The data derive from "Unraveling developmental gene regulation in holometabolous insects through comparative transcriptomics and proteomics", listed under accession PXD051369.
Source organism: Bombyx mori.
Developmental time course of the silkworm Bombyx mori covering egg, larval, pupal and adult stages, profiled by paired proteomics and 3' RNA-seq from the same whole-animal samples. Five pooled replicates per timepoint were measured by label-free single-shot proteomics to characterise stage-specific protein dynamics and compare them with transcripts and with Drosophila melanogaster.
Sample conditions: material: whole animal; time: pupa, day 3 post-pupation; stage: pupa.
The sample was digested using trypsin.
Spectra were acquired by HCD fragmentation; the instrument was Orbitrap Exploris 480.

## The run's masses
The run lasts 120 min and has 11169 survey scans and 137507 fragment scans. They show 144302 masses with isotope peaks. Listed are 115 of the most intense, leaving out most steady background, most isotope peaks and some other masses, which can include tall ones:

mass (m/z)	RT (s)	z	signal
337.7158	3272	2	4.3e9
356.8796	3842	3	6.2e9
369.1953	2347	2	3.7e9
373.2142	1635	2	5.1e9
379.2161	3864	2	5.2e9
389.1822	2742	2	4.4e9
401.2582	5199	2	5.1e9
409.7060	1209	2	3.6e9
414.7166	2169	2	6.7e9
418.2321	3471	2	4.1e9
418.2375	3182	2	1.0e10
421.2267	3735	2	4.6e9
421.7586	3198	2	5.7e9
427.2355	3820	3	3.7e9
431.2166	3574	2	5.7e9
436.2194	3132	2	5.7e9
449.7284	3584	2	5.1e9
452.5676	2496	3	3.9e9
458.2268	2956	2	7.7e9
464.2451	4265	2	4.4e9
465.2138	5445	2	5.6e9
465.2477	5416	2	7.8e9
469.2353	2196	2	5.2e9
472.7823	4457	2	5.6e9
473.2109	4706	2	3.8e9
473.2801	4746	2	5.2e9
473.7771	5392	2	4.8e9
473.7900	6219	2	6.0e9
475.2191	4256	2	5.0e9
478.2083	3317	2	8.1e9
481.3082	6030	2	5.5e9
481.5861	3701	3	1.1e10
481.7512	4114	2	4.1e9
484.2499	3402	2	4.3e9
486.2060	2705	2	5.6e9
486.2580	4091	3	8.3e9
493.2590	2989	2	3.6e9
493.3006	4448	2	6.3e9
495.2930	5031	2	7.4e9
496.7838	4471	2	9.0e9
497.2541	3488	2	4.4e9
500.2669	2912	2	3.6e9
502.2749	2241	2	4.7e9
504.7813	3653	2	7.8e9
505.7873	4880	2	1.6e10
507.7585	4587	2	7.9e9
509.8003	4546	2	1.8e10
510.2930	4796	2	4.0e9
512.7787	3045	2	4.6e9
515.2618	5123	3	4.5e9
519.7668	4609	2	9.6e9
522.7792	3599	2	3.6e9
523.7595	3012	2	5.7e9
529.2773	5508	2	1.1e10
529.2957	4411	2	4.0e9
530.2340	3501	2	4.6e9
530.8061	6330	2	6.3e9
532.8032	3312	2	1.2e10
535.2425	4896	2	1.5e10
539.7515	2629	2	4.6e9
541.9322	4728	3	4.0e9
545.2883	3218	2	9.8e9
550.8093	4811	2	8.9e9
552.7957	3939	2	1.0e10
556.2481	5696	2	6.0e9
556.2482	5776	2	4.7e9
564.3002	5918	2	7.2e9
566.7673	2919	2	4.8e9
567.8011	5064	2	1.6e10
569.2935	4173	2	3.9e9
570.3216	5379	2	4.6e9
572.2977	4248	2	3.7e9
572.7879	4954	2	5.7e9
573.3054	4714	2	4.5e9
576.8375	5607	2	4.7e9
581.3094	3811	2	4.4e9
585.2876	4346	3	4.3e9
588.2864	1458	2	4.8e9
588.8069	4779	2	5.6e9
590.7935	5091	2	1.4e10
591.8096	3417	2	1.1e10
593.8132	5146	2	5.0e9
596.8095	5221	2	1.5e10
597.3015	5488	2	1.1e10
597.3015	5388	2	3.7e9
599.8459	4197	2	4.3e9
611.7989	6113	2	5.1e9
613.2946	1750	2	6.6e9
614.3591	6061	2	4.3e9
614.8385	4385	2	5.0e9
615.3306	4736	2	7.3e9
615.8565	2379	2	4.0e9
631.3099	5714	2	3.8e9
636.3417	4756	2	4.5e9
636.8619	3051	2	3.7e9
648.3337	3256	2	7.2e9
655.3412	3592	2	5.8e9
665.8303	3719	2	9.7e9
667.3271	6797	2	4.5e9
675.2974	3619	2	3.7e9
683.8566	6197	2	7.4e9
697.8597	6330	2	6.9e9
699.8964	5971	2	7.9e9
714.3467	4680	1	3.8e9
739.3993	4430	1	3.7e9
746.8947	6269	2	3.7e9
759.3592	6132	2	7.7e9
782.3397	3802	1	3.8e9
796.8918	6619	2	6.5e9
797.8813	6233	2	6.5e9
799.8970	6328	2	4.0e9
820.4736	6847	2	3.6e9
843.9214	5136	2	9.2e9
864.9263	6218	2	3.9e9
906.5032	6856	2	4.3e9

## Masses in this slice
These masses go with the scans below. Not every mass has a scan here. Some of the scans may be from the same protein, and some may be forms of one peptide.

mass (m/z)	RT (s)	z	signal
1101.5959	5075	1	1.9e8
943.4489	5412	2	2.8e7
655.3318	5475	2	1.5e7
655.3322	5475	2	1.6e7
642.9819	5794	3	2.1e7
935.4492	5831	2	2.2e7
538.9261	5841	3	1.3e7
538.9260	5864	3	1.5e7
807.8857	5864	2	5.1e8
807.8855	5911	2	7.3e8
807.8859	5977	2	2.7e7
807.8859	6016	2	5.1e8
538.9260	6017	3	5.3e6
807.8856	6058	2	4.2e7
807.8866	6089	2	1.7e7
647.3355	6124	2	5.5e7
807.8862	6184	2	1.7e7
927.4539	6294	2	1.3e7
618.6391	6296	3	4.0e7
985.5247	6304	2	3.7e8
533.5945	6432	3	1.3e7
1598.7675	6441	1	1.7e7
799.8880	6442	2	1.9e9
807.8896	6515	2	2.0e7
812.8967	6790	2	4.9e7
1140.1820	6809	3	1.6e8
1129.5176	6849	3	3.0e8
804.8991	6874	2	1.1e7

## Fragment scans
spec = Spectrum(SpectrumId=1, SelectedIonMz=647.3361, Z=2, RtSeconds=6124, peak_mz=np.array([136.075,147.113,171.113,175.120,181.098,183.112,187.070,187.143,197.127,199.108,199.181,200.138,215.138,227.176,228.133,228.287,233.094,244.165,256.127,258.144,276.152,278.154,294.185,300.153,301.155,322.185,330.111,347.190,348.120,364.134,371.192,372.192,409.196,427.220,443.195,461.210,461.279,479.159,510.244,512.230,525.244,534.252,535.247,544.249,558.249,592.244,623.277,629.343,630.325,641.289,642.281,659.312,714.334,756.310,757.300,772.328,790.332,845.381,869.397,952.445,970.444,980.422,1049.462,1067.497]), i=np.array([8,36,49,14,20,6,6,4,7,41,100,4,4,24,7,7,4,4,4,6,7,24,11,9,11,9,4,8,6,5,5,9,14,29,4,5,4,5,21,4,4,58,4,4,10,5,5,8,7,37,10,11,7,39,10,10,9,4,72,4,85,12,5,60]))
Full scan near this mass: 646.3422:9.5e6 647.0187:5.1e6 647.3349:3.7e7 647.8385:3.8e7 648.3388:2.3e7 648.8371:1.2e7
Identified fragments: 147.113 -> y1, 278.154 -> y2, 409.196 -> y3, 510.244 -> y4, 641.289 -> y5, 756.310 -> y6, 869.397 -> y7, 970.444 -> y8, 1067.497 -> y9, 534.252 -> y9²⁺, 227.176 -> b2, 623.277 -> y5-H2O, 525.244 -> y9-H2O²⁺, 199.181 -> a2, 171.113 -> int(PT-CO), 181.098 -> int(PT-H2O), 187.143 -> int(TL-CO), 197.127 -> int(TL-H2O), 199.108 -> int(PT), 215.138 -> int(TL), 364.134 -> int(MTM), 427.220 -> int(PTLD), 461.210 -> int(TLDM), 659.312 -> int(PTLDMT)
Candidates, best first:
1) LLPTLDMTMMK, probability 99%

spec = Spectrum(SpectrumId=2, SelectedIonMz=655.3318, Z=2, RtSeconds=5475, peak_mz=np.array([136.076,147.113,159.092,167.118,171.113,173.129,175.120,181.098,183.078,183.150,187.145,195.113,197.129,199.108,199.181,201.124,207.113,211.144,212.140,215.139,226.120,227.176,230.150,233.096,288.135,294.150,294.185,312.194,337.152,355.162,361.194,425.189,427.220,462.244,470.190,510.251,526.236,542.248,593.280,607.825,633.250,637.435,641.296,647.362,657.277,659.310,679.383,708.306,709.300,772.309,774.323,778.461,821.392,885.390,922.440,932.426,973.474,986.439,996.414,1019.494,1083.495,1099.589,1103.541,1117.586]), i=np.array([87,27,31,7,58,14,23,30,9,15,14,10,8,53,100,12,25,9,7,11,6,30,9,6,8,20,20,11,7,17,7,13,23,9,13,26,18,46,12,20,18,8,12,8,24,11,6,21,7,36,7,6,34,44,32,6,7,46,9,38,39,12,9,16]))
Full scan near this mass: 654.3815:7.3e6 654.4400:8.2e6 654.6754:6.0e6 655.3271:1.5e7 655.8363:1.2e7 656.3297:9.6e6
Relative to scan 1, this peptide measures about 15.99 Da heavier. Shared peaks include that scan's b2 and y1. Shifted by that mass: that scan's y2 to 294.150, y3 to 425.189, y4 to 526.236, y5 to 657.277, y6 to 772.309.
Identified fragments: 147.113 -> y1, 294.150 -> y2, 425.189 -> y3, 526.236 -> y4, 657.277 -> y5, 772.309 -> y6, 885.390 -> y7, 986.439 -> y8, 1083.495 -> y9, 542.248 -> y9²⁺, 227.176 -> b2, 230.150 -> y2-CH4SO, 361.194 -> y3-CH4SO, 593.280 -> y5-CH4SO, 708.306 -> y6-CH4SO, 821.392 -> y7-CH4SO, 922.440 -> y8-CH4SO, 1019.494 -> y9-CH4SO, 510.251 -> y9-CH4SO²⁺, 199.181 -> a2, 294.185 -> int(LPT-H2O), 312.194 -> int(LPT), 427.220 -> int(PTLD), 659.310 -> int(PTLDMT)
Candidates, best first:
1) LLPTLDMTMM[Oxidation]K, probability 95%

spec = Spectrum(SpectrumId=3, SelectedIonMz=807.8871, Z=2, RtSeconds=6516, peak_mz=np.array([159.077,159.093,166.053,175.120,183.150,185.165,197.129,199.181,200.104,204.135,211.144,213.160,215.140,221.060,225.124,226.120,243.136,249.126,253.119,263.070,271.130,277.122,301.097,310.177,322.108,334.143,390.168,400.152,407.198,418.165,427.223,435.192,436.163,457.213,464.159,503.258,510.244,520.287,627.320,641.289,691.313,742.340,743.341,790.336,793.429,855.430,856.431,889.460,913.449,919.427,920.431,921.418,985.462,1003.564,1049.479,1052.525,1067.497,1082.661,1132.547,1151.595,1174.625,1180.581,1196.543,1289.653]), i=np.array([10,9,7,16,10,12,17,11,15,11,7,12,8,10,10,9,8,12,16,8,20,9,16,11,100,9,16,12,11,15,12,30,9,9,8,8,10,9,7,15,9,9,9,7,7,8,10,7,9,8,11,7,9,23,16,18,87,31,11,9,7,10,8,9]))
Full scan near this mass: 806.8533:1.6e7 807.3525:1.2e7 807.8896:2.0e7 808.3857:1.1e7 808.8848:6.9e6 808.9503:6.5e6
Identified fragments: 510.244 -> y4, 641.289 -> y5, 1067.497 -> y9, 1180.581 -> y10, 159.077 -> b2, 322.108 -> b3, 435.192 -> b4, 1049.479 -> y9-H2O, 627.320 -> b6-H2O, 407.198 -> a4, 334.143 -> int(GM[Dioxidation]L), 427.223 -> int(PTLD)
Candidates, best first:
1) TGM[Dioxidation]LLPTLDMTMMK, probability 40%

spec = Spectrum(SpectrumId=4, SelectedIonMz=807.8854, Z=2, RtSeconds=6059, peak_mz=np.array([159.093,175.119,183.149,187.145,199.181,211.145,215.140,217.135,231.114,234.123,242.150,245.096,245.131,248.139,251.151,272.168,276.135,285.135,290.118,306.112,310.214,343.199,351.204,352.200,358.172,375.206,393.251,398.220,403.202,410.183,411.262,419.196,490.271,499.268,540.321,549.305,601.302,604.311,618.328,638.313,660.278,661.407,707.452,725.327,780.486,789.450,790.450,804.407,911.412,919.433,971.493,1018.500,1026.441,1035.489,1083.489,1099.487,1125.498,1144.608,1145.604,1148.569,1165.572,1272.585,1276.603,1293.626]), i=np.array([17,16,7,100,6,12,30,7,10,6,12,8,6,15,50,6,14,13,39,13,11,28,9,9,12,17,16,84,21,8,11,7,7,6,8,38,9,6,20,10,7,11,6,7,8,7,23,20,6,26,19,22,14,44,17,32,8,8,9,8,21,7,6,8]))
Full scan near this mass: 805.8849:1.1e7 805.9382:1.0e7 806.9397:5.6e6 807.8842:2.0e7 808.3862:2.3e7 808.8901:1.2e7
Identified fragments: 1099.487 -> y9, 290.118 -> b3, 403.202 -> b4, 1035.489 -> y9-CH4SO, 1148.569 -> y10-CH4SO, 375.206 -> a4
Candidates, best first:
1) TGMLLPTLDMTM[Oxidation]M[Oxidation]K, probability 20%
2) TGMLLPTLDM[Oxidation]TMM[Oxidation]K, probability 20%
3) TGMLLPTLDM[Oxidation]TM[Oxidation]MK, probability 15%
These differ only in where the modification sits.

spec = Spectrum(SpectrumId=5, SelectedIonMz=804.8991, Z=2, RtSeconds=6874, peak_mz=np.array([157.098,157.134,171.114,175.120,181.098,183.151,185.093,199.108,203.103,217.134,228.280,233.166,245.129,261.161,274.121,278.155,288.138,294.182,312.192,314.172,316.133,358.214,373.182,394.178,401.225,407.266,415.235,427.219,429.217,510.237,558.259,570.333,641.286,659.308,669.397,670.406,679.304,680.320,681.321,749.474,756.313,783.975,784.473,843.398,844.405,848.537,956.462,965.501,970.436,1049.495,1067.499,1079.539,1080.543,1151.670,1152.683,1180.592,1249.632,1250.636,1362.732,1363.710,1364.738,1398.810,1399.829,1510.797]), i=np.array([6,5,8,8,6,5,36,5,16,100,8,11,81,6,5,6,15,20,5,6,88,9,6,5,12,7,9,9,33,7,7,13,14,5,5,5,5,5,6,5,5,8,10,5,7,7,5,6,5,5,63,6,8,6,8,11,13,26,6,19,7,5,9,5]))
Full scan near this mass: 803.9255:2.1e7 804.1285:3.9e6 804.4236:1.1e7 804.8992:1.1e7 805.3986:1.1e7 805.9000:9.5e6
Compared with scan 1, the neutral mass is about 315.13 Da heavier. The peaks in common include scan 1's y2, y4, y5, y6, y8 and y9.
Identified fragments: 278.155 -> y2, 510.237 -> y4, 641.286 -> y5, 756.313 -> y6, 970.436 -> y8, 1067.499 -> y9, 1180.592 -> y10, 185.093 -> b2, 316.133 -> b3, 429.217 -> b4, 1049.495 -> y9-H2O, 157.098 -> a2, 288.138 -> a3, 401.225 -> a4, 294.182 -> int(LPT-H2O), 312.192 -> int(LPT), 358.214 -> int(MLL), 427.219 -> int(PTLD), 558.259 -> int(PTLDM), 659.308 -> int(PTLDMT)
Candidates, best first:
1) [Delta:H(2)C(2)]-TGMLLPTLDMTMMK, probability 85%

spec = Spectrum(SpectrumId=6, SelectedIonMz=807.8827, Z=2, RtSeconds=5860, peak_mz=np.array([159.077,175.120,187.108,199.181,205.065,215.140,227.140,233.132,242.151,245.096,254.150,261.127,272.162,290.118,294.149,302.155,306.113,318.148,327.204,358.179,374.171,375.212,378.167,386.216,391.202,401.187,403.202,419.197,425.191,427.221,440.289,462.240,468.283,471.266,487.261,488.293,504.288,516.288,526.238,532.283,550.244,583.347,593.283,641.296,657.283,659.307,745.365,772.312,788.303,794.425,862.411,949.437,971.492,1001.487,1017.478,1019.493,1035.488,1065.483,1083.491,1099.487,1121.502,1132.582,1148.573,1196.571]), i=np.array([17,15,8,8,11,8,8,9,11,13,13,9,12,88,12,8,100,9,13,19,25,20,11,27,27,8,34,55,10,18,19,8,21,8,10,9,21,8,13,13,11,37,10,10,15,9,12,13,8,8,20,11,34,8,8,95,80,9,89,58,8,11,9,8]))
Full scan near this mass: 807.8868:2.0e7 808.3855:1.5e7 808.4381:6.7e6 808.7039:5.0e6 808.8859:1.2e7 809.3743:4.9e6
Against scan 2, the neutral mass is about 305.10 Da heavier. Recurring here: scan 2's y2, y3, y4, y5, y6 and y9. Shifted by that mass: that scan's b2 to 532.283 (b5 here).
Identified fragments: 294.149 -> y2, 425.191 -> y3, 526.238 -> y4, 657.283 -> y5, 772.312 -> y6, 1083.491 -> y9, 1196.571 -> y10, 159.077 -> b2, 306.113 -> b3, 419.197 -> b4, 532.283 -> b5, 462.240 -> y4-CH4SO, 593.283 -> y5-CH4SO, 1019.493 -> y9-CH4SO, 1065.483 -> y9-H2O, 1132.582 -> y10-CH4SO, 401.187 -> b4-H2O, 468.283 -> b5-CH4SO, 391.202 -> a4, 504.288 -> a5, 318.148 -> int(GM[Oxidation]L), 427.221 -> int(PTLD), 471.266 -> int(M[Oxidation]LLP), 659.307 -> int(PTLDMT)
Candidates, best first:
1) TGM[Oxidation]LLPTLDMTMM[Oxidation]K, probability 90%
2) TGM[Oxidation]LLPTLDMTM[Oxidation]MK, probability 10%
These differ only in where the modification sits.

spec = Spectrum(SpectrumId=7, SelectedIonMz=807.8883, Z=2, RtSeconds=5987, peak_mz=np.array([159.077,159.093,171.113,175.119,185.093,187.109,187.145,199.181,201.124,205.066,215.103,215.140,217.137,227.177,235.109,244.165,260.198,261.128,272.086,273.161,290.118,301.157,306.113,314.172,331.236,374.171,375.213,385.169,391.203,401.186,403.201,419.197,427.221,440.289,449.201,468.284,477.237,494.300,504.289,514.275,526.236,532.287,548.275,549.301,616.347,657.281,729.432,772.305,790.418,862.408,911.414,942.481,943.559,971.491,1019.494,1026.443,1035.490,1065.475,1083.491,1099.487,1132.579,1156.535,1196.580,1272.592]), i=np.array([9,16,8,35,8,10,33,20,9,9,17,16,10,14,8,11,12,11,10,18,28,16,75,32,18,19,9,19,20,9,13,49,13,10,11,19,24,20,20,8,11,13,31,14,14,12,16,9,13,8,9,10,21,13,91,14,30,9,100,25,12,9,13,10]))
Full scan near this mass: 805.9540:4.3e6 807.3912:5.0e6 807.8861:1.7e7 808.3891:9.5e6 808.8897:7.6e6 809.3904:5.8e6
Same precursor as scan 6, but 2 min later. A modification may sit on another residue here, which would move the fragments between the two sites. Shared peaks include scan 6's b3, b4, b5, y4, y5, y6, y9 and y10.
Identified fragments: 526.236 -> y4, 657.281 -> y5, 772.305 -> y6, 1083.491 -> y9, 1196.580 -> y10, 159.077 -> b2, 306.113 -> b3, 419.197 -> b4, 532.287 -> b5, 261.128 -> y2-NH3, 1019.494 -> y9-CH4SO, 1065.475 -> y9-H2O, 1132.579 -> y10-CH4SO, 401.186 -> b4-H2O, 468.284 -> b5-CH4SO, 514.275 -> b5-H2O, 391.203 -> a4, 504.289 -> a5, 427.221 -> int(PTLD)
Candidates, best first:
1) TGM[Oxidation]LLPTLDMTM[Oxidation]MK, probability 65%
2) TGM[Oxidation]LLPTLDMTMM[Oxidation]K, probability 30%
These differ only in where the modification sits.

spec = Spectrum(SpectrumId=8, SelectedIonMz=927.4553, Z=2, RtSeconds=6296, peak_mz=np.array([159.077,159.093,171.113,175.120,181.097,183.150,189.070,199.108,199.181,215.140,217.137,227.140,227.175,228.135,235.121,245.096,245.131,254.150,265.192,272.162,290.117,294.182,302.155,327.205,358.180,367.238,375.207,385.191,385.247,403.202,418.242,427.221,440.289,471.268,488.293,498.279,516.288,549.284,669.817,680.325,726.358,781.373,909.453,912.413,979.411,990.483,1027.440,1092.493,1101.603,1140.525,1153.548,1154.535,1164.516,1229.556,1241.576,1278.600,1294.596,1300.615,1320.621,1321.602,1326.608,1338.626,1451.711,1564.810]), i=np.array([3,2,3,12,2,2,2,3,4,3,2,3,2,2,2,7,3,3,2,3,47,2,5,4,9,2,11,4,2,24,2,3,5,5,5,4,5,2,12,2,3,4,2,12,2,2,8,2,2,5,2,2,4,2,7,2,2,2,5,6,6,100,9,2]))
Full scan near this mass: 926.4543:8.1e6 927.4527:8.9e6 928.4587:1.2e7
Identified fragments: 175.120 -> y1, 418.242 -> y3, 549.284 -> y4, 680.325 -> y5, 781.373 -> y6, 912.413 -> y7, 1027.440 -> y8, 1140.525 -> y9, 1241.576 -> y10, 1338.626 -> y11, 669.817 -> y11²⁺, 1451.711 -> y12, 726.358 -> y12²⁺, 159.077 -> b2, 290.117 -> b3, 403.202 -> b4, 516.288 -> b5, 1320.621 -> y11-H2O, 1321.602 -> y11-NH3, 385.191 -> b4-H2O, 498.279 -> b5-H2O, 375.207 -> a4, 488.293 -> a5, 171.113 -> int(PT-CO), 181.097 -> int(PT-H2O), 189.070 -> int(GM), 199.108 -> int(PT), 199.181 -> int(LL-CO), 215.140 -> int(TL), 217.137 -> int(ML-CO), 227.175 -> int(LL), 245.131 -> int(ML), 302.155 -> int(GML), 427.221 -> int(PTLD)
Candidates, best first:
1) TGMLLPTLDMTMMKDR, probability 99%

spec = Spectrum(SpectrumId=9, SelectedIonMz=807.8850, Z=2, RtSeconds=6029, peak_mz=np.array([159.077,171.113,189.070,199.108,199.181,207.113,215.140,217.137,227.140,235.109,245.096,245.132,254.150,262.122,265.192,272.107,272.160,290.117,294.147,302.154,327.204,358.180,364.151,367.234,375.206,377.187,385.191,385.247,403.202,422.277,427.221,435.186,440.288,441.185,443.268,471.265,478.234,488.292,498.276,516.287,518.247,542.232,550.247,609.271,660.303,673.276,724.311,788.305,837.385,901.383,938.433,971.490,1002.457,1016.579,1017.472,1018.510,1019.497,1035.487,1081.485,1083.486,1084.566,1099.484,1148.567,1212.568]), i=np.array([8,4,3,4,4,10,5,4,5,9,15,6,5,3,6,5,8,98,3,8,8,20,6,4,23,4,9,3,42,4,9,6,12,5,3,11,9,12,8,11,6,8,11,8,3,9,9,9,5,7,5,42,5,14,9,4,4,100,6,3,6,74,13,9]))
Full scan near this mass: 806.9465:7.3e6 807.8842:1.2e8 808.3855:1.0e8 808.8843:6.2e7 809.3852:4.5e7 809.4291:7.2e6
Relative to scan 8, this peptide measures about 239.14 Da lighter. The peaks in common include that scan's b2, b3, b4 and b5. Shifted by that mass: that scan's y5 to 441.185 (y3 here), y6 to 542.232 (y4 here), y7 to 673.276 (y5 here), y8 to 788.305 (y6 here), y9 to 901.383 (y7 here).
Identified fragments: 294.147 -> y2, 441.185 -> y3, 542.232 -> y4, 673.276 -> y5, 788.305 -> y6, 901.383 -> y7, 1099.484 -> y9, 550.247 -> y9²⁺, 1212.568 -> y10, 159.077 -> b2, 290.117 -> b3, 403.202 -> b4, 516.287 -> b5, 377.187 -> y3-CH4SO, 478.234 -> y4-CH4SO, 609.271 -> y5-CH4SO, 837.385 -> y7-CH4SO, 938.433 -> y8-CH4SO, 1035.487 -> y9-CH4SO, 1081.485 -> y9-H2O, 518.247 -> y9-CH4SO²⁺, 1148.567 -> y10-CH4SO, 272.107 -> b3-H2O, 385.191 -> b4-H2O, 498.276 -> b5-H2O, 262.122 -> a3, 375.206 -> a4, 488.292 -> a5, 171.113 -> int(PT-CO), 189.070 -> int(GM), 199.108 -> int(PT), 215.140 -> int(TL), 217.137 -> int(ML-CO), 245.132 -> int(ML), 302.154 -> int(GML), 427.221 -> int(PTLD)
Candidates, best first:
1) TGMLLPTLDMTM[Oxidation]M[Oxidation]K, probability 99%

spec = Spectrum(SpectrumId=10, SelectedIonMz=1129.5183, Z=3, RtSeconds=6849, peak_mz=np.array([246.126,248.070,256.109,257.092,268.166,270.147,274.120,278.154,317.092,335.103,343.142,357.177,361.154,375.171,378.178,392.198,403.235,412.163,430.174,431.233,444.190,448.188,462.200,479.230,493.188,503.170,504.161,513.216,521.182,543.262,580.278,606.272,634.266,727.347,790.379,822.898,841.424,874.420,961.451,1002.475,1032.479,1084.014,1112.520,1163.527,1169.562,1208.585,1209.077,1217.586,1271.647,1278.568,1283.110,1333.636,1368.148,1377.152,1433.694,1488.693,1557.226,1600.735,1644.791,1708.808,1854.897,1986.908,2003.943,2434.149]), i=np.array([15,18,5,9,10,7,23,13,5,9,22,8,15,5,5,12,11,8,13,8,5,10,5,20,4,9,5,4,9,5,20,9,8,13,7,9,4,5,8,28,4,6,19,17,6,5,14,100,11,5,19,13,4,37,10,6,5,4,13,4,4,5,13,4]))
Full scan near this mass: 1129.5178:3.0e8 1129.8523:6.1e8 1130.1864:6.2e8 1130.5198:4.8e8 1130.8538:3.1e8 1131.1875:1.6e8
Identified fragments: 278.154 -> y2, 392.198 -> y3, 479.230 -> y4, 580.278 -> y5, 727.347 -> y6, 874.420 -> y7, 961.451 -> y8, 1032.479 -> y9, 1278.568 -> y11, 1488.693 -> y13, 1644.791 -> y14, 822.898 -> y14²⁺, 2003.943 -> y17, 1002.475 -> y17²⁺, 1084.014 -> y18²⁺, 2434.149 -> y21, 1217.586 -> y21²⁺, 1283.110 -> y22²⁺, 1333.636 -> y23²⁺, 1377.152 -> y24²⁺, 1433.694 -> y25²⁺, 1557.226 -> y27²⁺, 1600.735 -> y28²⁺, 274.120 -> b2, 361.154 -> b3, 521.182 -> b4, 634.266 -> b5, 1163.527 -> b10, 1112.520 -> b19²⁺, 375.171 -> y3-NH3, 462.200 -> y4-NH3, 1986.908 -> y17-NH3, 1208.585 -> y21-H2O²⁺, 1209.077 -> y21-NH3²⁺, 1368.148 -> y24-H2O²⁺, 256.109 -> b2-H2O, 343.142 -> b3-H2O, 503.170 -> b4-H2O, 246.126 -> a2, 493.188 -> a4, 606.272 -> a5, 248.070 -> int(SC[Carbamidomethyl]), 268.166 -> int(PLG), 317.092 -> int(SSC[Carbamidomethyl]-H2O), 335.103 -> int(SSC[Carbamidomethyl]), 431.233 -> int(PLGY), 448.188 -> int(SSC[Carbamidomethyl]I)
Candidates, best first:
1) WSSC[Carbamidomethyl]ISTMPLGYPFDRPIDMASFFTSNMK, probability 99%

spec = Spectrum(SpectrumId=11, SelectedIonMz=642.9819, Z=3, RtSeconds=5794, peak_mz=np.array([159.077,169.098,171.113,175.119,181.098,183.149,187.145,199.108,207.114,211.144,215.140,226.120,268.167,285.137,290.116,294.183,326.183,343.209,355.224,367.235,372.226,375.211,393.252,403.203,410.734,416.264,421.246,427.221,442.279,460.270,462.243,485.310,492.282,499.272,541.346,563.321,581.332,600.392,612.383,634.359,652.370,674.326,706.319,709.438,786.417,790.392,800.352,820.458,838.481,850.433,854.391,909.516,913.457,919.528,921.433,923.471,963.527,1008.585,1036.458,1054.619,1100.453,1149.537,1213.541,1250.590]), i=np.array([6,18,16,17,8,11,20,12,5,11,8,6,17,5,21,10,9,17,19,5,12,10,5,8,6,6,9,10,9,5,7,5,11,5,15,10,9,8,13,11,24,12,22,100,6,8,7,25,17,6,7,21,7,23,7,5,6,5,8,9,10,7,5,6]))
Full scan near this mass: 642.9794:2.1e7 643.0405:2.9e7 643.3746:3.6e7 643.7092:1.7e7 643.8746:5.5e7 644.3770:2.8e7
Identified fragments: 175.119 -> y1, 854.391 -> y6, 1100.453 -> y8, 1213.541 -> y9, 706.319 -> y11²⁺, 159.077 -> b2, 290.116 -> b3, 403.203 -> b4, 790.392 -> y6-CH4SO, 921.433 -> y7-CH4SO, 1036.458 -> y8-CH4SO, 1149.537 -> y9-CH4SO, 1250.590 -> y10-CH4SO, 674.326 -> y11-CH4SO²⁺
Candidates, best first:
1) TGMLLPTLDMTMM[Oxidation]K[Carbamidomethyl]DR, probability 15%
2) TGMLLPTLDMTM[Oxidation]MK[Carbamidomethyl]DR, probability 15%
3) TGMLLPTLDMTM[Oxidation]M[Carbamidomethyl]KDR, probability 5%
These differ only in where the modification sits.

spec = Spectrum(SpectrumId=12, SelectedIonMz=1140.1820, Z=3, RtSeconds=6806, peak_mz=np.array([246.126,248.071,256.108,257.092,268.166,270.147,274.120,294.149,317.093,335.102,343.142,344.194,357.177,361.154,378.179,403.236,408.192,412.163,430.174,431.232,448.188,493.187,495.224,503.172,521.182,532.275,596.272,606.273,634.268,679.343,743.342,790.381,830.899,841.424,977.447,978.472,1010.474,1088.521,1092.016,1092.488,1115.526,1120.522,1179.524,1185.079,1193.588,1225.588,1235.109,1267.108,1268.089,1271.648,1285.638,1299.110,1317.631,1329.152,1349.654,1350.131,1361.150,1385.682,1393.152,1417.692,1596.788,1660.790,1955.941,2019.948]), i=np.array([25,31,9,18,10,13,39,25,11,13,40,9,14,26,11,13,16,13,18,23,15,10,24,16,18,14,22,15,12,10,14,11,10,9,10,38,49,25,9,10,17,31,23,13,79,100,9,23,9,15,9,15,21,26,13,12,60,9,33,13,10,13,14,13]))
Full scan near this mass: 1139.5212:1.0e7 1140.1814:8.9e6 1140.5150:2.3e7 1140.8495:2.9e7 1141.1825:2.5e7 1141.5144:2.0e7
Against scan 10, this peptide measures about 31.99 Da heavier. Shared peaks include scan 10's b2, b3, b4 and b5. Moved by the same mass, divided by the ion's charge: that scan's y22²⁺ to 1299.110, y24²⁺ to 1393.152.
Identified fragments: 294.149 -> y2, 408.192 -> y3, 495.224 -> y4, 596.272 -> y5, 743.342 -> y6, 977.447 -> y8, 1660.790 -> y14, 830.899 -> y14²⁺, 2019.948 -> y17, 1010.474 -> y17²⁺, 1092.016 -> y18²⁺, 1225.588 -> y21²⁺, 1299.110 -> y22²⁺, 1393.152 -> y24²⁺, 274.120 -> b2, 361.154 -> b3, 521.182 -> b4, 634.268 -> b5, 1179.524 -> b10, 1120.522 -> b19²⁺, 344.194 -> y3-CH4SO, 532.275 -> y5-CH4SO, 679.343 -> y6-CH4SO, 1115.526 -> y10-CH4SO, 1596.788 -> y14-CH4SO, 1955.941 -> y17-CH4SO, 978.472 -> y17-CH4SO²⁺, 1193.588 -> y21-CH4SO²⁺, 1267.108 -> y22-CH4SO²⁺, 1361.150 -> y24-CH4SO²⁺, 256.108 -> b2-H2O, 343.142 -> b3-H2O, 503.172 -> b4-H2O, 246.126 -> a2, 493.187 -> a4, 606.273 -> a5, 248.071 -> int(SC[Carbamidomethyl]), 268.166 -> int(PLG), 317.093 -> int(SSC[Carbamidomethyl]-H2O), 335.102 -> int(SSC[Carbamidomethyl]), 431.232 -> int(PLGY), 448.188 -> int(SSC[Carbamidomethyl]I)
Candidates, best first:
1) WSSC[Carbamidomethyl]ISTM[Oxidation]PLGYPFDRPIDMASFFTSNM[Oxidation]K, probability 99%

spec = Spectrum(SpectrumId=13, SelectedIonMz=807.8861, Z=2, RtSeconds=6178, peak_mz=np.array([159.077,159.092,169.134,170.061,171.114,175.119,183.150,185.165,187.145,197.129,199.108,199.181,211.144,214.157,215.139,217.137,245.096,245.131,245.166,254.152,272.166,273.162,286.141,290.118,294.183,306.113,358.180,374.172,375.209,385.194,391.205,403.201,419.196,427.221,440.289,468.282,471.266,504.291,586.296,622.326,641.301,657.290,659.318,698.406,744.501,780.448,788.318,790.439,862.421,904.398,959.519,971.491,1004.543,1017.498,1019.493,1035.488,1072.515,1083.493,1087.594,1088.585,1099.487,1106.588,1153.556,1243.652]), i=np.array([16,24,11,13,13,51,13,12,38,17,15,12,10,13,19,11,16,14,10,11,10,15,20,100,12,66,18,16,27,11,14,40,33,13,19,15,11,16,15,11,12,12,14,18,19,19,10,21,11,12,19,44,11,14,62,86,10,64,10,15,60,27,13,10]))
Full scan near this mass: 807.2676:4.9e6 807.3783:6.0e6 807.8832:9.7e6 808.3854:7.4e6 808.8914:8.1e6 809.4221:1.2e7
Identified fragments: 1099.487 -> y9, 159.077 -> b2, 290.118 -> b3, 403.201 -> b4, 1035.488 -> y9-CH4SO, 385.194 -> b4-H2O
Candidates, best first:
1) TGMLLPTLDMTM[Oxidation]M[Oxidation]K, probability 30%
2) TGMLLPTLDM[Oxidation]TM[Oxidation]MK, probability 30%
3) TGMLLPTLDM[Oxidation]TMM[Oxidation]K, probability 25%
These differ only in where the modification sits.

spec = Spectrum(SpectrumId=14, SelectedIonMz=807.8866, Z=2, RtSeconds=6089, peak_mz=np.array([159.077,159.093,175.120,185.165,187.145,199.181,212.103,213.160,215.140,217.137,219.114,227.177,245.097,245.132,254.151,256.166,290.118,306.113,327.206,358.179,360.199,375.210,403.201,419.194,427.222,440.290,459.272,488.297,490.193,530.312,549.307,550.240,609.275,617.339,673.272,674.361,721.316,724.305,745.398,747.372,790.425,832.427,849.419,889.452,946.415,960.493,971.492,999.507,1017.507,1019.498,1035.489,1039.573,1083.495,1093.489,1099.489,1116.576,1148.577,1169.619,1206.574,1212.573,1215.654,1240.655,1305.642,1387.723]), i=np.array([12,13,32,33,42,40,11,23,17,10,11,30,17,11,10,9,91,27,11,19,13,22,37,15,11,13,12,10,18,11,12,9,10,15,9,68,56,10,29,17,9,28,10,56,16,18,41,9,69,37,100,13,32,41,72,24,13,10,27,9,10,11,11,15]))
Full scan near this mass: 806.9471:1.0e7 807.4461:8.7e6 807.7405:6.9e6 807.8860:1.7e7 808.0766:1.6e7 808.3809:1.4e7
Identified fragments: 673.272 -> y5, 1099.489 -> y9, 550.240 -> y9²⁺, 1212.573 -> y10, 159.077 -> b2, 290.118 -> b3, 403.201 -> b4, 609.275 -> y5-CH4SO, 724.305 -> y6-CH4SO, 1035.489 -> y9-CH4SO, 1148.577 -> y10-CH4SO, 375.210 -> a4
Candidates, best first:
1) TGMLLPTLDMTM[Oxidation]M[Oxidation]K, probability 35%
2) TGMLLPTLDM[Oxidation]TM[Oxidation]MK, probability 30%
3) TGMLLPTLDM[Oxidation]TMM[Oxidation]K, probability 25%
These differ only in where the modification sits.
Likely co-fragmented peptide: VLEDPNYDFIVVGAGSAGSAVANR/3 at m/z 807.74, with 175.120 -> y1, 213.160 -> b2, 360.199 -> y3, 459.272 -> y4, 617.339 -> y6, 674.361 -> y7, 745.398 -> y8, 832.427 -> y9, 889.452 -> y10, 946.415 -> b8, 960.493 -> y11, 1017.507 -> y12, 1093.489 -> b9, 1116.576 -> y13, 1206.574 -> b10, 1215.654 -> y14, 1305.642 -> b11

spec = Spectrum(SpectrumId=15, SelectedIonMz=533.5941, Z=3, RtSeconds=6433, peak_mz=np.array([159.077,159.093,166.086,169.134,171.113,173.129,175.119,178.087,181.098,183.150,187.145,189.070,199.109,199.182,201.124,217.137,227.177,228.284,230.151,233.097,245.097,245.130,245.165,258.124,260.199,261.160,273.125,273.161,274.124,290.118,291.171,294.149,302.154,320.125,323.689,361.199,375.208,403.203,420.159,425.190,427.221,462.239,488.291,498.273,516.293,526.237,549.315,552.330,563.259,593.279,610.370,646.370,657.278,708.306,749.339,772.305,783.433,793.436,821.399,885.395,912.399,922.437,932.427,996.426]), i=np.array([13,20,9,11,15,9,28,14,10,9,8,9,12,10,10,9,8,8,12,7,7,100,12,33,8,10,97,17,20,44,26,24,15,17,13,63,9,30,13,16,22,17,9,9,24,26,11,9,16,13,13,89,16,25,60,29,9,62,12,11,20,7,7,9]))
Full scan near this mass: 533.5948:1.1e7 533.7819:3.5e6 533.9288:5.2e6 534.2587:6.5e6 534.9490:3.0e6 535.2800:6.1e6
Compared with scan 6, this peptide measures about 15.99 Da lighter. Shared peaks include that scan's b2, y2, y3, y4, y5 and y6. Shifted by that mass: scan 6's b3 to 290.118, b4 to 403.203.
Identified fragments: 294.149 -> y2, 425.190 -> y3, 526.237 -> y4, 657.278 -> y5, 772.305 -> y6, 885.395 -> y7, 159.077 -> b2, 290.118 -> b3, 403.203 -> b4, 230.151 -> y2-CH4SO, 462.239 -> y4-CH4SO, 593.279 -> y5-CH4SO, 708.306 -> y6-CH4SO, 922.437 -> y8-CH4SO, 498.273 -> b5-H2O, 375.208 -> a4
Candidates, best first:
1) TGMLLPTLDMTMM[Oxidation]K, probability 90%
2) TGMLLPTLDMTM[Oxidation]MK, probability 5%
These differ only in where the modification sits.

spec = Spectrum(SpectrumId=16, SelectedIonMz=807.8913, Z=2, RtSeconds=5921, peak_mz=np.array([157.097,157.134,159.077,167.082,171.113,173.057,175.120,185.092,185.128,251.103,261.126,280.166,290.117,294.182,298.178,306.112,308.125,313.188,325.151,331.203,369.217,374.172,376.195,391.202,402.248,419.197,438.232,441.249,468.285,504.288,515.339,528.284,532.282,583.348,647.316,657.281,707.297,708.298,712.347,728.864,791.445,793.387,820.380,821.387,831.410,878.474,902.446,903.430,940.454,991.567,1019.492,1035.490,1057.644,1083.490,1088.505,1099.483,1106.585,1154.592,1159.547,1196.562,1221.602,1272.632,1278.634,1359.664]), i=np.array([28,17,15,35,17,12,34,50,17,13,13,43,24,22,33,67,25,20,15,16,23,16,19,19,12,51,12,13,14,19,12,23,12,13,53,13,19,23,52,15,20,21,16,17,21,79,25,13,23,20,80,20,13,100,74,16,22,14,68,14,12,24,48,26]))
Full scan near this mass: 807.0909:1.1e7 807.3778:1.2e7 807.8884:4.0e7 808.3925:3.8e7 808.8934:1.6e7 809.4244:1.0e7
Identified fragments: 657.281 -> y5, 1083.490 -> y9, 159.077 -> b2, 306.112 -> b3, 419.197 -> b4, 532.282 -> b5, 261.126 -> y2-NH3, 821.387 -> y7-CH4SO, 1019.492 -> y9-CH4SO, 468.285 -> b5-CH4SO, 391.202 -> a4, 504.288 -> a5
Candidates, best first:
1) TGM[Oxidation]LLPTLDMTM[Oxidation]MK, probability 40%
2) TGM[Oxidation]LLPTLDM[Oxidation]TMMK, probability 25%
3) TGM[Oxidation]LLPTLDMTMM[Oxidation]K, probability 20%
These differ only in where the modification sits.

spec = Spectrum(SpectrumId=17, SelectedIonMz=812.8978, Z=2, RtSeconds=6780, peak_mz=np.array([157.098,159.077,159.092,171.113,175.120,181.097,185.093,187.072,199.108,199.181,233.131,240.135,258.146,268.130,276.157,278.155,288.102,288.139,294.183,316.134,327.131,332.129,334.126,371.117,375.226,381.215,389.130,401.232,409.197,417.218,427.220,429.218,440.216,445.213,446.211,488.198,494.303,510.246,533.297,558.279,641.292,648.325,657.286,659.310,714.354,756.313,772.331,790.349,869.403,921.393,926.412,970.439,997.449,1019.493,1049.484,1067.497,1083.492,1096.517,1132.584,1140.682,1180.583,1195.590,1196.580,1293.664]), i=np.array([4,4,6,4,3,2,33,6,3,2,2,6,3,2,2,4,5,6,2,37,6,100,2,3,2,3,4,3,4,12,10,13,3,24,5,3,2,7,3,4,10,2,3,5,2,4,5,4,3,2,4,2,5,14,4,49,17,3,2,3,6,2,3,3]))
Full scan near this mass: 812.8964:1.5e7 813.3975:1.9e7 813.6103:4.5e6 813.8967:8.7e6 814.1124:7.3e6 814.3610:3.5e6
Compared with scan 5, this peptide measures about 16.00 Da heavier. Recurring here: scan 5's b2, y2, y4, y6, y8, y9 and y10. Shifted by that mass: scan 5's b3 to 332.129, b4 to 445.213.
Identified fragments: 278.155 -> y2, 409.197 -> y3, 510.246 -> y4, 756.313 -> y6, 869.403 -> y7, 970.439 -> y8, 1067.497 -> y9, 1180.583 -> y10, 1293.664 -> y11, 185.093 -> b2, 332.129 -> b3, 445.213 -> b4, 1049.484 -> y9-H2O, 268.130 -> b3-CH4SO, 381.215 -> b4-CH4SO, 494.303 -> b5-CH4SO, 157.098 -> a2, 417.218 -> a4, 171.113 -> int(PT-CO), 181.097 -> int(PT-H2O), 199.108 -> int(PT), 427.220 -> int(PTLD), 659.310 -> int(PTLDMT)
Candidates, best first:
1) [Delta:H(2)C(2)]-TGM[Oxidation]LLPTLDMTMMK, probability 90%

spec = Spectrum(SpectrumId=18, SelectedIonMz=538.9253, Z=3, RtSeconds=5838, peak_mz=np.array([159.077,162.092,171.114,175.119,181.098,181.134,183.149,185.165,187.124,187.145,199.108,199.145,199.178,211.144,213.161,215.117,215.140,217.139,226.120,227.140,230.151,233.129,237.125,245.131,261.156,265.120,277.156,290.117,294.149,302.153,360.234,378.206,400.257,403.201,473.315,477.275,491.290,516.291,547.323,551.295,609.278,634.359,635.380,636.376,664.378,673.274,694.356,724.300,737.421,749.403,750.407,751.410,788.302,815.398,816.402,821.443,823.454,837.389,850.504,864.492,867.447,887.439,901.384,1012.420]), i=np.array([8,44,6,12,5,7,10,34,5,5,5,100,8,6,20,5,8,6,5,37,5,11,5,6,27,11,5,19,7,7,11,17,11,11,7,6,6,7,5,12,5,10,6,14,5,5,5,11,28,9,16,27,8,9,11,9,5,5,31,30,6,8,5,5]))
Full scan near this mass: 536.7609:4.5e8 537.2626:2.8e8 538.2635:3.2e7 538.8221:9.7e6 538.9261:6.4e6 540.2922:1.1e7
Identified fragments: 294.149 -> y2, 673.274 -> y5, 788.302 -> y6, 901.384 -> y7, 159.077 -> b2, 290.117 -> b3, 403.201 -> b4, 516.291 -> b5, 230.151 -> y2-CH4SO, 609.278 -> y5-CH4SO, 724.300 -> y6-CH4SO, 837.389 -> y7-CH4SO
Candidates, best first:
1) TGMLLPTLDM[Oxidation]TMM[Oxidation]K, probability 40%
2) TGMLLPTLDMTM[Oxidation]M[Oxidation]K, probability 40%
3) TGMLLPTLDM[Oxidation]TM[Oxidation]MK, probability 5%
These differ only in where the modification sits.
Likely co-fragmented peptide: IVLSIATFGR/2 at m/z 538.83, with 175.119 -> y1, 213.161 -> b2, 551.295 -> y5, 664.378 -> y6, 751.410 -> y7, 864.492 -> y8

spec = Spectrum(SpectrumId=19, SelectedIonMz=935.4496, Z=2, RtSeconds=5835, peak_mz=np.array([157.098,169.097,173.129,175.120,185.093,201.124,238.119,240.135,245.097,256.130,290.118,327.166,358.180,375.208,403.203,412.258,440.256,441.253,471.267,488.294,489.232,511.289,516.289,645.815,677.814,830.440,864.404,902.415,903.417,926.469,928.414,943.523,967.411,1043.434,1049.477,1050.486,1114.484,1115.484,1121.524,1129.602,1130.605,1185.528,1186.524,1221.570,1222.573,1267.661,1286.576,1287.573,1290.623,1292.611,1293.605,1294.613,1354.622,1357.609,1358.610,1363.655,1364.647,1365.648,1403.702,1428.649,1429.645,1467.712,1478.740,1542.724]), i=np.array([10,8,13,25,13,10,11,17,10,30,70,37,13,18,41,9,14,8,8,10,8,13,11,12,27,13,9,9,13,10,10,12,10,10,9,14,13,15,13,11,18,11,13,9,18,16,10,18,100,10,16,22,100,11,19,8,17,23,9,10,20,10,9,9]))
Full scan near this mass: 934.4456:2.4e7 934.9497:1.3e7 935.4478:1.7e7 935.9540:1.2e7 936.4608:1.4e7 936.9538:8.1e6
Identified fragments: 175.120 -> y1, 928.414 -> y7, 1043.434 -> y8, 1354.622 -> y11, 677.814 -> y11²⁺, 1467.712 -> y12, 290.118 -> b3, 403.203 -> b4, 516.289 -> b5, 1290.623 -> y11-CH4SO, 645.815 -> y11-CH4SO²⁺, 1403.702 -> y12-CH4SO, 375.208 -> a4, 488.294 -> a5
Candidates, best first:
1) TGMLLPTLDM[Oxidation]TMMKDR, probability 40%
2) TGMLLPTLDMTM[Oxidation]MKDR, probability 30%
3) TGMLLPTLDMTMM[Oxidation]KDR, probability 25%
These differ only in where the modification sits.
Likely co-fragmented peptide: SPAALAATAFGWTGNM[Oxidation]ER/2 at m/z 933.95, with 185.093 -> b2, 256.130 -> b3, 327.166 -> b4, 440.256 -> b5, 511.289 -> b6

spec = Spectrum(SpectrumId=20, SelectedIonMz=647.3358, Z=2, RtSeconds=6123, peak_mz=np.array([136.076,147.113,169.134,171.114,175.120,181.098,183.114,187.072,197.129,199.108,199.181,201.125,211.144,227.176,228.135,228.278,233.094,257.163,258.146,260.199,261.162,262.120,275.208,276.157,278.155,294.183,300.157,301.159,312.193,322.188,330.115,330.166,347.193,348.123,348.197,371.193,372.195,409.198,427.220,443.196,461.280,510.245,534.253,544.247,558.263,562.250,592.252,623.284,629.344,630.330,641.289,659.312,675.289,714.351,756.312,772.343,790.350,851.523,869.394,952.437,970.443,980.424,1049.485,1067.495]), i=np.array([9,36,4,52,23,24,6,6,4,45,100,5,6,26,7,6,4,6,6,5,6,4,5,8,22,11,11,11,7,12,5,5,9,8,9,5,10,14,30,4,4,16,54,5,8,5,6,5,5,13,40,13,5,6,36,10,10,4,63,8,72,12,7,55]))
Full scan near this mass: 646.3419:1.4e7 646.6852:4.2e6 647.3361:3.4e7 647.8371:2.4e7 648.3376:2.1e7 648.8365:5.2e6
The same precursor as scan 1 and at about the same time. Shared peaks include that scan's y3, y4, y5, y6, y7, y8, y9 and y9²⁺.
Identified fragments: 147.113 -> y1, 278.155 -> y2, 409.198 -> y3, 510.245 -> y4, 641.289 -> y5, 756.312 -> y6, 869.394 -> y7, 970.443 -> y8, 1067.495 -> y9, 534.253 -> y9²⁺, 227.176 -> b2, 952.437 -> y8-H2O, 1049.485 -> y9-H2O, 199.181 -> a2, 171.114 -> int(PT-CO), 181.098 -> int(PT-H2O), 199.108 -> int(PT), 211.144 -> int(LP), 233.094 -> int(MT), 294.183 -> int(LPT-H2O), 312.193 -> int(LPT), 330.115 -> int(DMT-H2O), 330.166 -> int(TLD), 348.123 -> int(DMT), 427.220 -> int(PTLD), 558.263 -> int(PTLDM), 659.312 -> int(PTLDMT)
Candidates, best first:
1) LLPTLDMTMMK, probability 99%

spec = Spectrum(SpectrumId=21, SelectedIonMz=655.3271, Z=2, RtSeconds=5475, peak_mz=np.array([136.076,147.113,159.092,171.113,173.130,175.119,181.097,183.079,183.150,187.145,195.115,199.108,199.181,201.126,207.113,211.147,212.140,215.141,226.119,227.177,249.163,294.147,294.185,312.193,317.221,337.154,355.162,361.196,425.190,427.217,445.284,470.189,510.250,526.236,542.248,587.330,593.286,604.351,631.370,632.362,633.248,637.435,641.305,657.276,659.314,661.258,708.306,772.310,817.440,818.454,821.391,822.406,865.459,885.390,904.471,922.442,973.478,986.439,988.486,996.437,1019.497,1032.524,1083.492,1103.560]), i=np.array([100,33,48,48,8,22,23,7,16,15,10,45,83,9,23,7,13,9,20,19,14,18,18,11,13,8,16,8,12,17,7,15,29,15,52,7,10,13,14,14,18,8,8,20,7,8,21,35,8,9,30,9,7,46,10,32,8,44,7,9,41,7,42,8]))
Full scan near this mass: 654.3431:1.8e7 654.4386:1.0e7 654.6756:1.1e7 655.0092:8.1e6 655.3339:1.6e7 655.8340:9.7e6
The same precursor as scan 2 and at about the same time. The peaks in common include scan 2's y3, y4, y5, y6, y7, y8, y9 and y9²⁺.
Identified fragments: 147.113 -> y1, 294.147 -> y2, 425.190 -> y3, 526.236 -> y4, 657.276 -> y5, 772.310 -> y6, 885.390 -> y7, 986.439 -> y8, 1083.492 -> y9, 542.248 -> y9²⁺, 227.177 -> b2, 708.306 -> y6-CH4SO, 821.391 -> y7-CH4SO, 922.442 -> y8-CH4SO, 1019.497 -> y9-CH4SO, 510.250 -> y9-CH4SO²⁺, 199.181 -> a2, 312.193 -> int(LPT), 427.217 -> int(PTLD)
Candidates, best first:
1) LLPTLDMTMM[Oxidation]K, probability 80%
2) LLPTLDMTM[Oxidation]MK, probability 5%
These differ only in where the modification sits.

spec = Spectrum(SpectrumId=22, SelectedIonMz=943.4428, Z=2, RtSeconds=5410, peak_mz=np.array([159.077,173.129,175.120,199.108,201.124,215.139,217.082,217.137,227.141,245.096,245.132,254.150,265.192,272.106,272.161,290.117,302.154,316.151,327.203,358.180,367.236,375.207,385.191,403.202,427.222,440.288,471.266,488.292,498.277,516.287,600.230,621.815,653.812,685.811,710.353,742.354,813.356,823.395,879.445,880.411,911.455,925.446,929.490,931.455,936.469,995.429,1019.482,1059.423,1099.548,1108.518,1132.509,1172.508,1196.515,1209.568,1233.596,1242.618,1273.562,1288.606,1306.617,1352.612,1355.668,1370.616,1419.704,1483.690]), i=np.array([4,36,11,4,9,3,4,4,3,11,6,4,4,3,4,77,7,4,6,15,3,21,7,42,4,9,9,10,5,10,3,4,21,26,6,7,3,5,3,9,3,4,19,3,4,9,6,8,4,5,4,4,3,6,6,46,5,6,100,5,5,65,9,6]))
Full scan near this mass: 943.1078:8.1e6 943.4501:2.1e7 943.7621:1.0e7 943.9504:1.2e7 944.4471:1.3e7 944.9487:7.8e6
Compared with scan 8, this peptide measures about 31.98 Da heavier. Shared peaks include that scan's b2, b3, b4, b5 and y1. Moved by the same mass: scan 8's y6 to 813.356, y8 to 1059.423, y9 to 1172.508, y10 to 1273.562, y11 to 1370.616.
Identified fragments: 175.120 -> y1, 813.356 -> y6, 1059.423 -> y8, 1172.508 -> y9, 1273.562 -> y10, 1370.616 -> y11, 685.811 -> y11²⁺, 1483.690 -> y12, 742.354 -> y12²⁺, 159.077 -> b2, 290.117 -> b3, 403.202 -> b4, 516.287 -> b5, 995.429 -> y8-CH4SO, 1108.518 -> y9-CH4SO, 1209.568 -> y10-CH4SO, 1306.617 -> y11-CH4SO, 1352.612 -> y11-H2O, 653.812 -> y11-CH4SO²⁺, 1419.704 -> y12-CH4SO, 710.353 -> y12-CH4SO²⁺, 272.106 -> b3-H2O, 385.191 -> b4-H2O, 498.277 -> b5-H2O, 375.207 -> a4, 488.292 -> a5, 911.455 -> p-CH4SO²⁺, 302.154 -> int(GML), 427.222 -> int(PTLD)
Candidates, best first:
1) TGMLLPTLDMTM[Oxidation]M[Oxidation]KDR, probability 55%
2) TGMLLPTLDM[Oxidation]TM[Oxidation]MKDR, probability 20%
3) TGMLLPTLDM[Oxidation]TMM[Oxidation]KDR, probability 15%
These differ only in where the modification sits.

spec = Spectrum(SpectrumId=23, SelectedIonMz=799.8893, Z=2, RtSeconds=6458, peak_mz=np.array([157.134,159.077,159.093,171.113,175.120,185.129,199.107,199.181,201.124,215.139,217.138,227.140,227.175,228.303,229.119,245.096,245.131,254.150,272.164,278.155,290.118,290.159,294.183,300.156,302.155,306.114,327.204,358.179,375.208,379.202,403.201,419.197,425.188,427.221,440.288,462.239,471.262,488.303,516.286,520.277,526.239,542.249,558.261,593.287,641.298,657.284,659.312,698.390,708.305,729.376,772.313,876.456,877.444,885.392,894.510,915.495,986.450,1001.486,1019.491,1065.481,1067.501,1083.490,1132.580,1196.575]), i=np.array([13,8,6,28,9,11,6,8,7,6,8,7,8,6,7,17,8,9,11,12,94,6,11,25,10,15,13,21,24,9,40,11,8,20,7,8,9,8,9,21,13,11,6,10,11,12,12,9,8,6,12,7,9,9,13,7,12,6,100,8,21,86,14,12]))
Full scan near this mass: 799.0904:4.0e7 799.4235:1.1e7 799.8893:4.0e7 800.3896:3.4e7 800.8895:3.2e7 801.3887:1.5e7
Same neutral mass as scan 15, at another charge and at about the same time. A modification may sit on another residue here, which would move the fragments between the two sites. The peaks in common include scan 15's b2, b3, b4, y3, y4, y5, y6 and y7.
Identified fragments: 278.155 -> y2, 425.188 -> y3, 526.239 -> y4, 657.284 -> y5, 772.313 -> y6, 885.392 -> y7, 986.450 -> y8, 1083.490 -> y9, 542.249 -> y9²⁺, 1196.575 -> y10, 159.077 -> b2, 290.118 -> b3, 403.201 -> b4, 516.286 -> b5, 462.239 -> y4-CH4SO, 708.305 -> y6-CH4SO, 1019.491 -> y9-CH4SO, 1065.481 -> y9-H2O, 1132.580 -> y10-CH4SO, 375.208 -> a4, 302.155 -> int(GML), 427.221 -> int(PTLD), 558.261 -> int(PTLDM), 659.312 -> int(PTLDMT)
Candidates, best first:
1) TGMLLPTLDMTM[Oxidation]MK, probability 90%
2) TGMLLPTLDMTMM[Oxidation]K, probability 5%
These differ only in where the modification sits.

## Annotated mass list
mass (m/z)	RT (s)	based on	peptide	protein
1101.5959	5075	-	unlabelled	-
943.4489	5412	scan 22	TGMLLPTLDMTM[Oxidation]M[Oxidation]KDR (site uncertain)	SP1
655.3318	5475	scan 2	LLPTLDMTMM[Oxidation]K	SP1
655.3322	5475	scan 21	LLPTLDMTMM[Oxidation]K (site uncertain)	SP1
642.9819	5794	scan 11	TGMLLPTLDMTMM[Oxidation]K[Carbamidomethyl]DR (only a guess)	SP1, if the peptide is right
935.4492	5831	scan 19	TGMLLPTLDM[Oxidation]TMMKDR (site uncertain)	SP1
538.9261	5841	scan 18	TGMLLPTLDM[Oxidation]TMM[Oxidation]K (site uncertain)	SP1
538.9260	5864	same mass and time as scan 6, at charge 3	TGM[Oxidation]LLPTLDMTMM[Oxidation]K (site uncertain)	SP1
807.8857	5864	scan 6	TGM[Oxidation]LLPTLDMTMM[Oxidation]K (site uncertain)	SP1
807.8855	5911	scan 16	TGM[Oxidation]LLPTLDMTM[Oxidation]MK (site uncertain)	SP1
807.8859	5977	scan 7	TGM[Oxidation]LLPTLDMTM[Oxidation]MK (site uncertain)	SP1
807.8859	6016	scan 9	TGMLLPTLDMTM[Oxidation]M[Oxidation]K	SP1
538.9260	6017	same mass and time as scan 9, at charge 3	TGMLLPTLDMTM[Oxidation]M[Oxidation]K	SP1
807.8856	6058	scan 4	TGMLLPTLDMTM[Oxidation]M[Oxidation]K (only a guess)	SP1, if the peptide is right
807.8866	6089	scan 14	TGMLLPTLDMTM[Oxidation]M[Oxidation]K (site uncertain)	SP1
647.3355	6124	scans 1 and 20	LLPTLDMTMMK	SP1
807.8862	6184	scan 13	TGMLLPTLDMTM[Oxidation]M[Oxidation]K (site uncertain)	SP1
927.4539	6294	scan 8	TGMLLPTLDMTMMKDR	SP1
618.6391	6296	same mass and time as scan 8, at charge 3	TGMLLPTLDMTMMKDR	SP1
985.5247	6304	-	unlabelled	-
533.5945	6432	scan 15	TGMLLPTLDMTMM[Oxidation]K (site uncertain)	SP1
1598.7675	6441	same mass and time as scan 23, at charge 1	TGMLLPTLDMTM[Oxidation]MK (site uncertain)	SP1
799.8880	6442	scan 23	TGMLLPTLDMTM[Oxidation]MK (site uncertain)	SP1
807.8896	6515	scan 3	TGM[Dioxidation]LLPTLDMTMMK (only a guess)	SP1, if the peptide is right
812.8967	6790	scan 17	[Delta:H(2)C(2)]-TGM[Oxidation]LLPTLDMTMMK	SP1
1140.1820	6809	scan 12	WSSC[Carbamidomethyl]ISTM[Oxidation]PLGYPFDRPIDMASFFTSNM[Oxidation]K	SP1
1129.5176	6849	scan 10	WSSC[Carbamidomethyl]ISTMPLGYPFDRPIDMASFFTSNMK	SP1
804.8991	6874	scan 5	[Delta:H(2)C(2)]-TGMLLPTLDMTMMK	SP1

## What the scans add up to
- Scans 1, 2, 5, 6, 7, 8, 9, 10, 12, 13, 14, 15, 16, 17, 18, 19, 20, 21, 22 and 23: 4 peptides of Sex-specific storage-protein 1 (SP1, P09179). These scans cover residues 643-658 and 663-691 of its 747 residues. Scans 3, 4 and 11 may belong here too.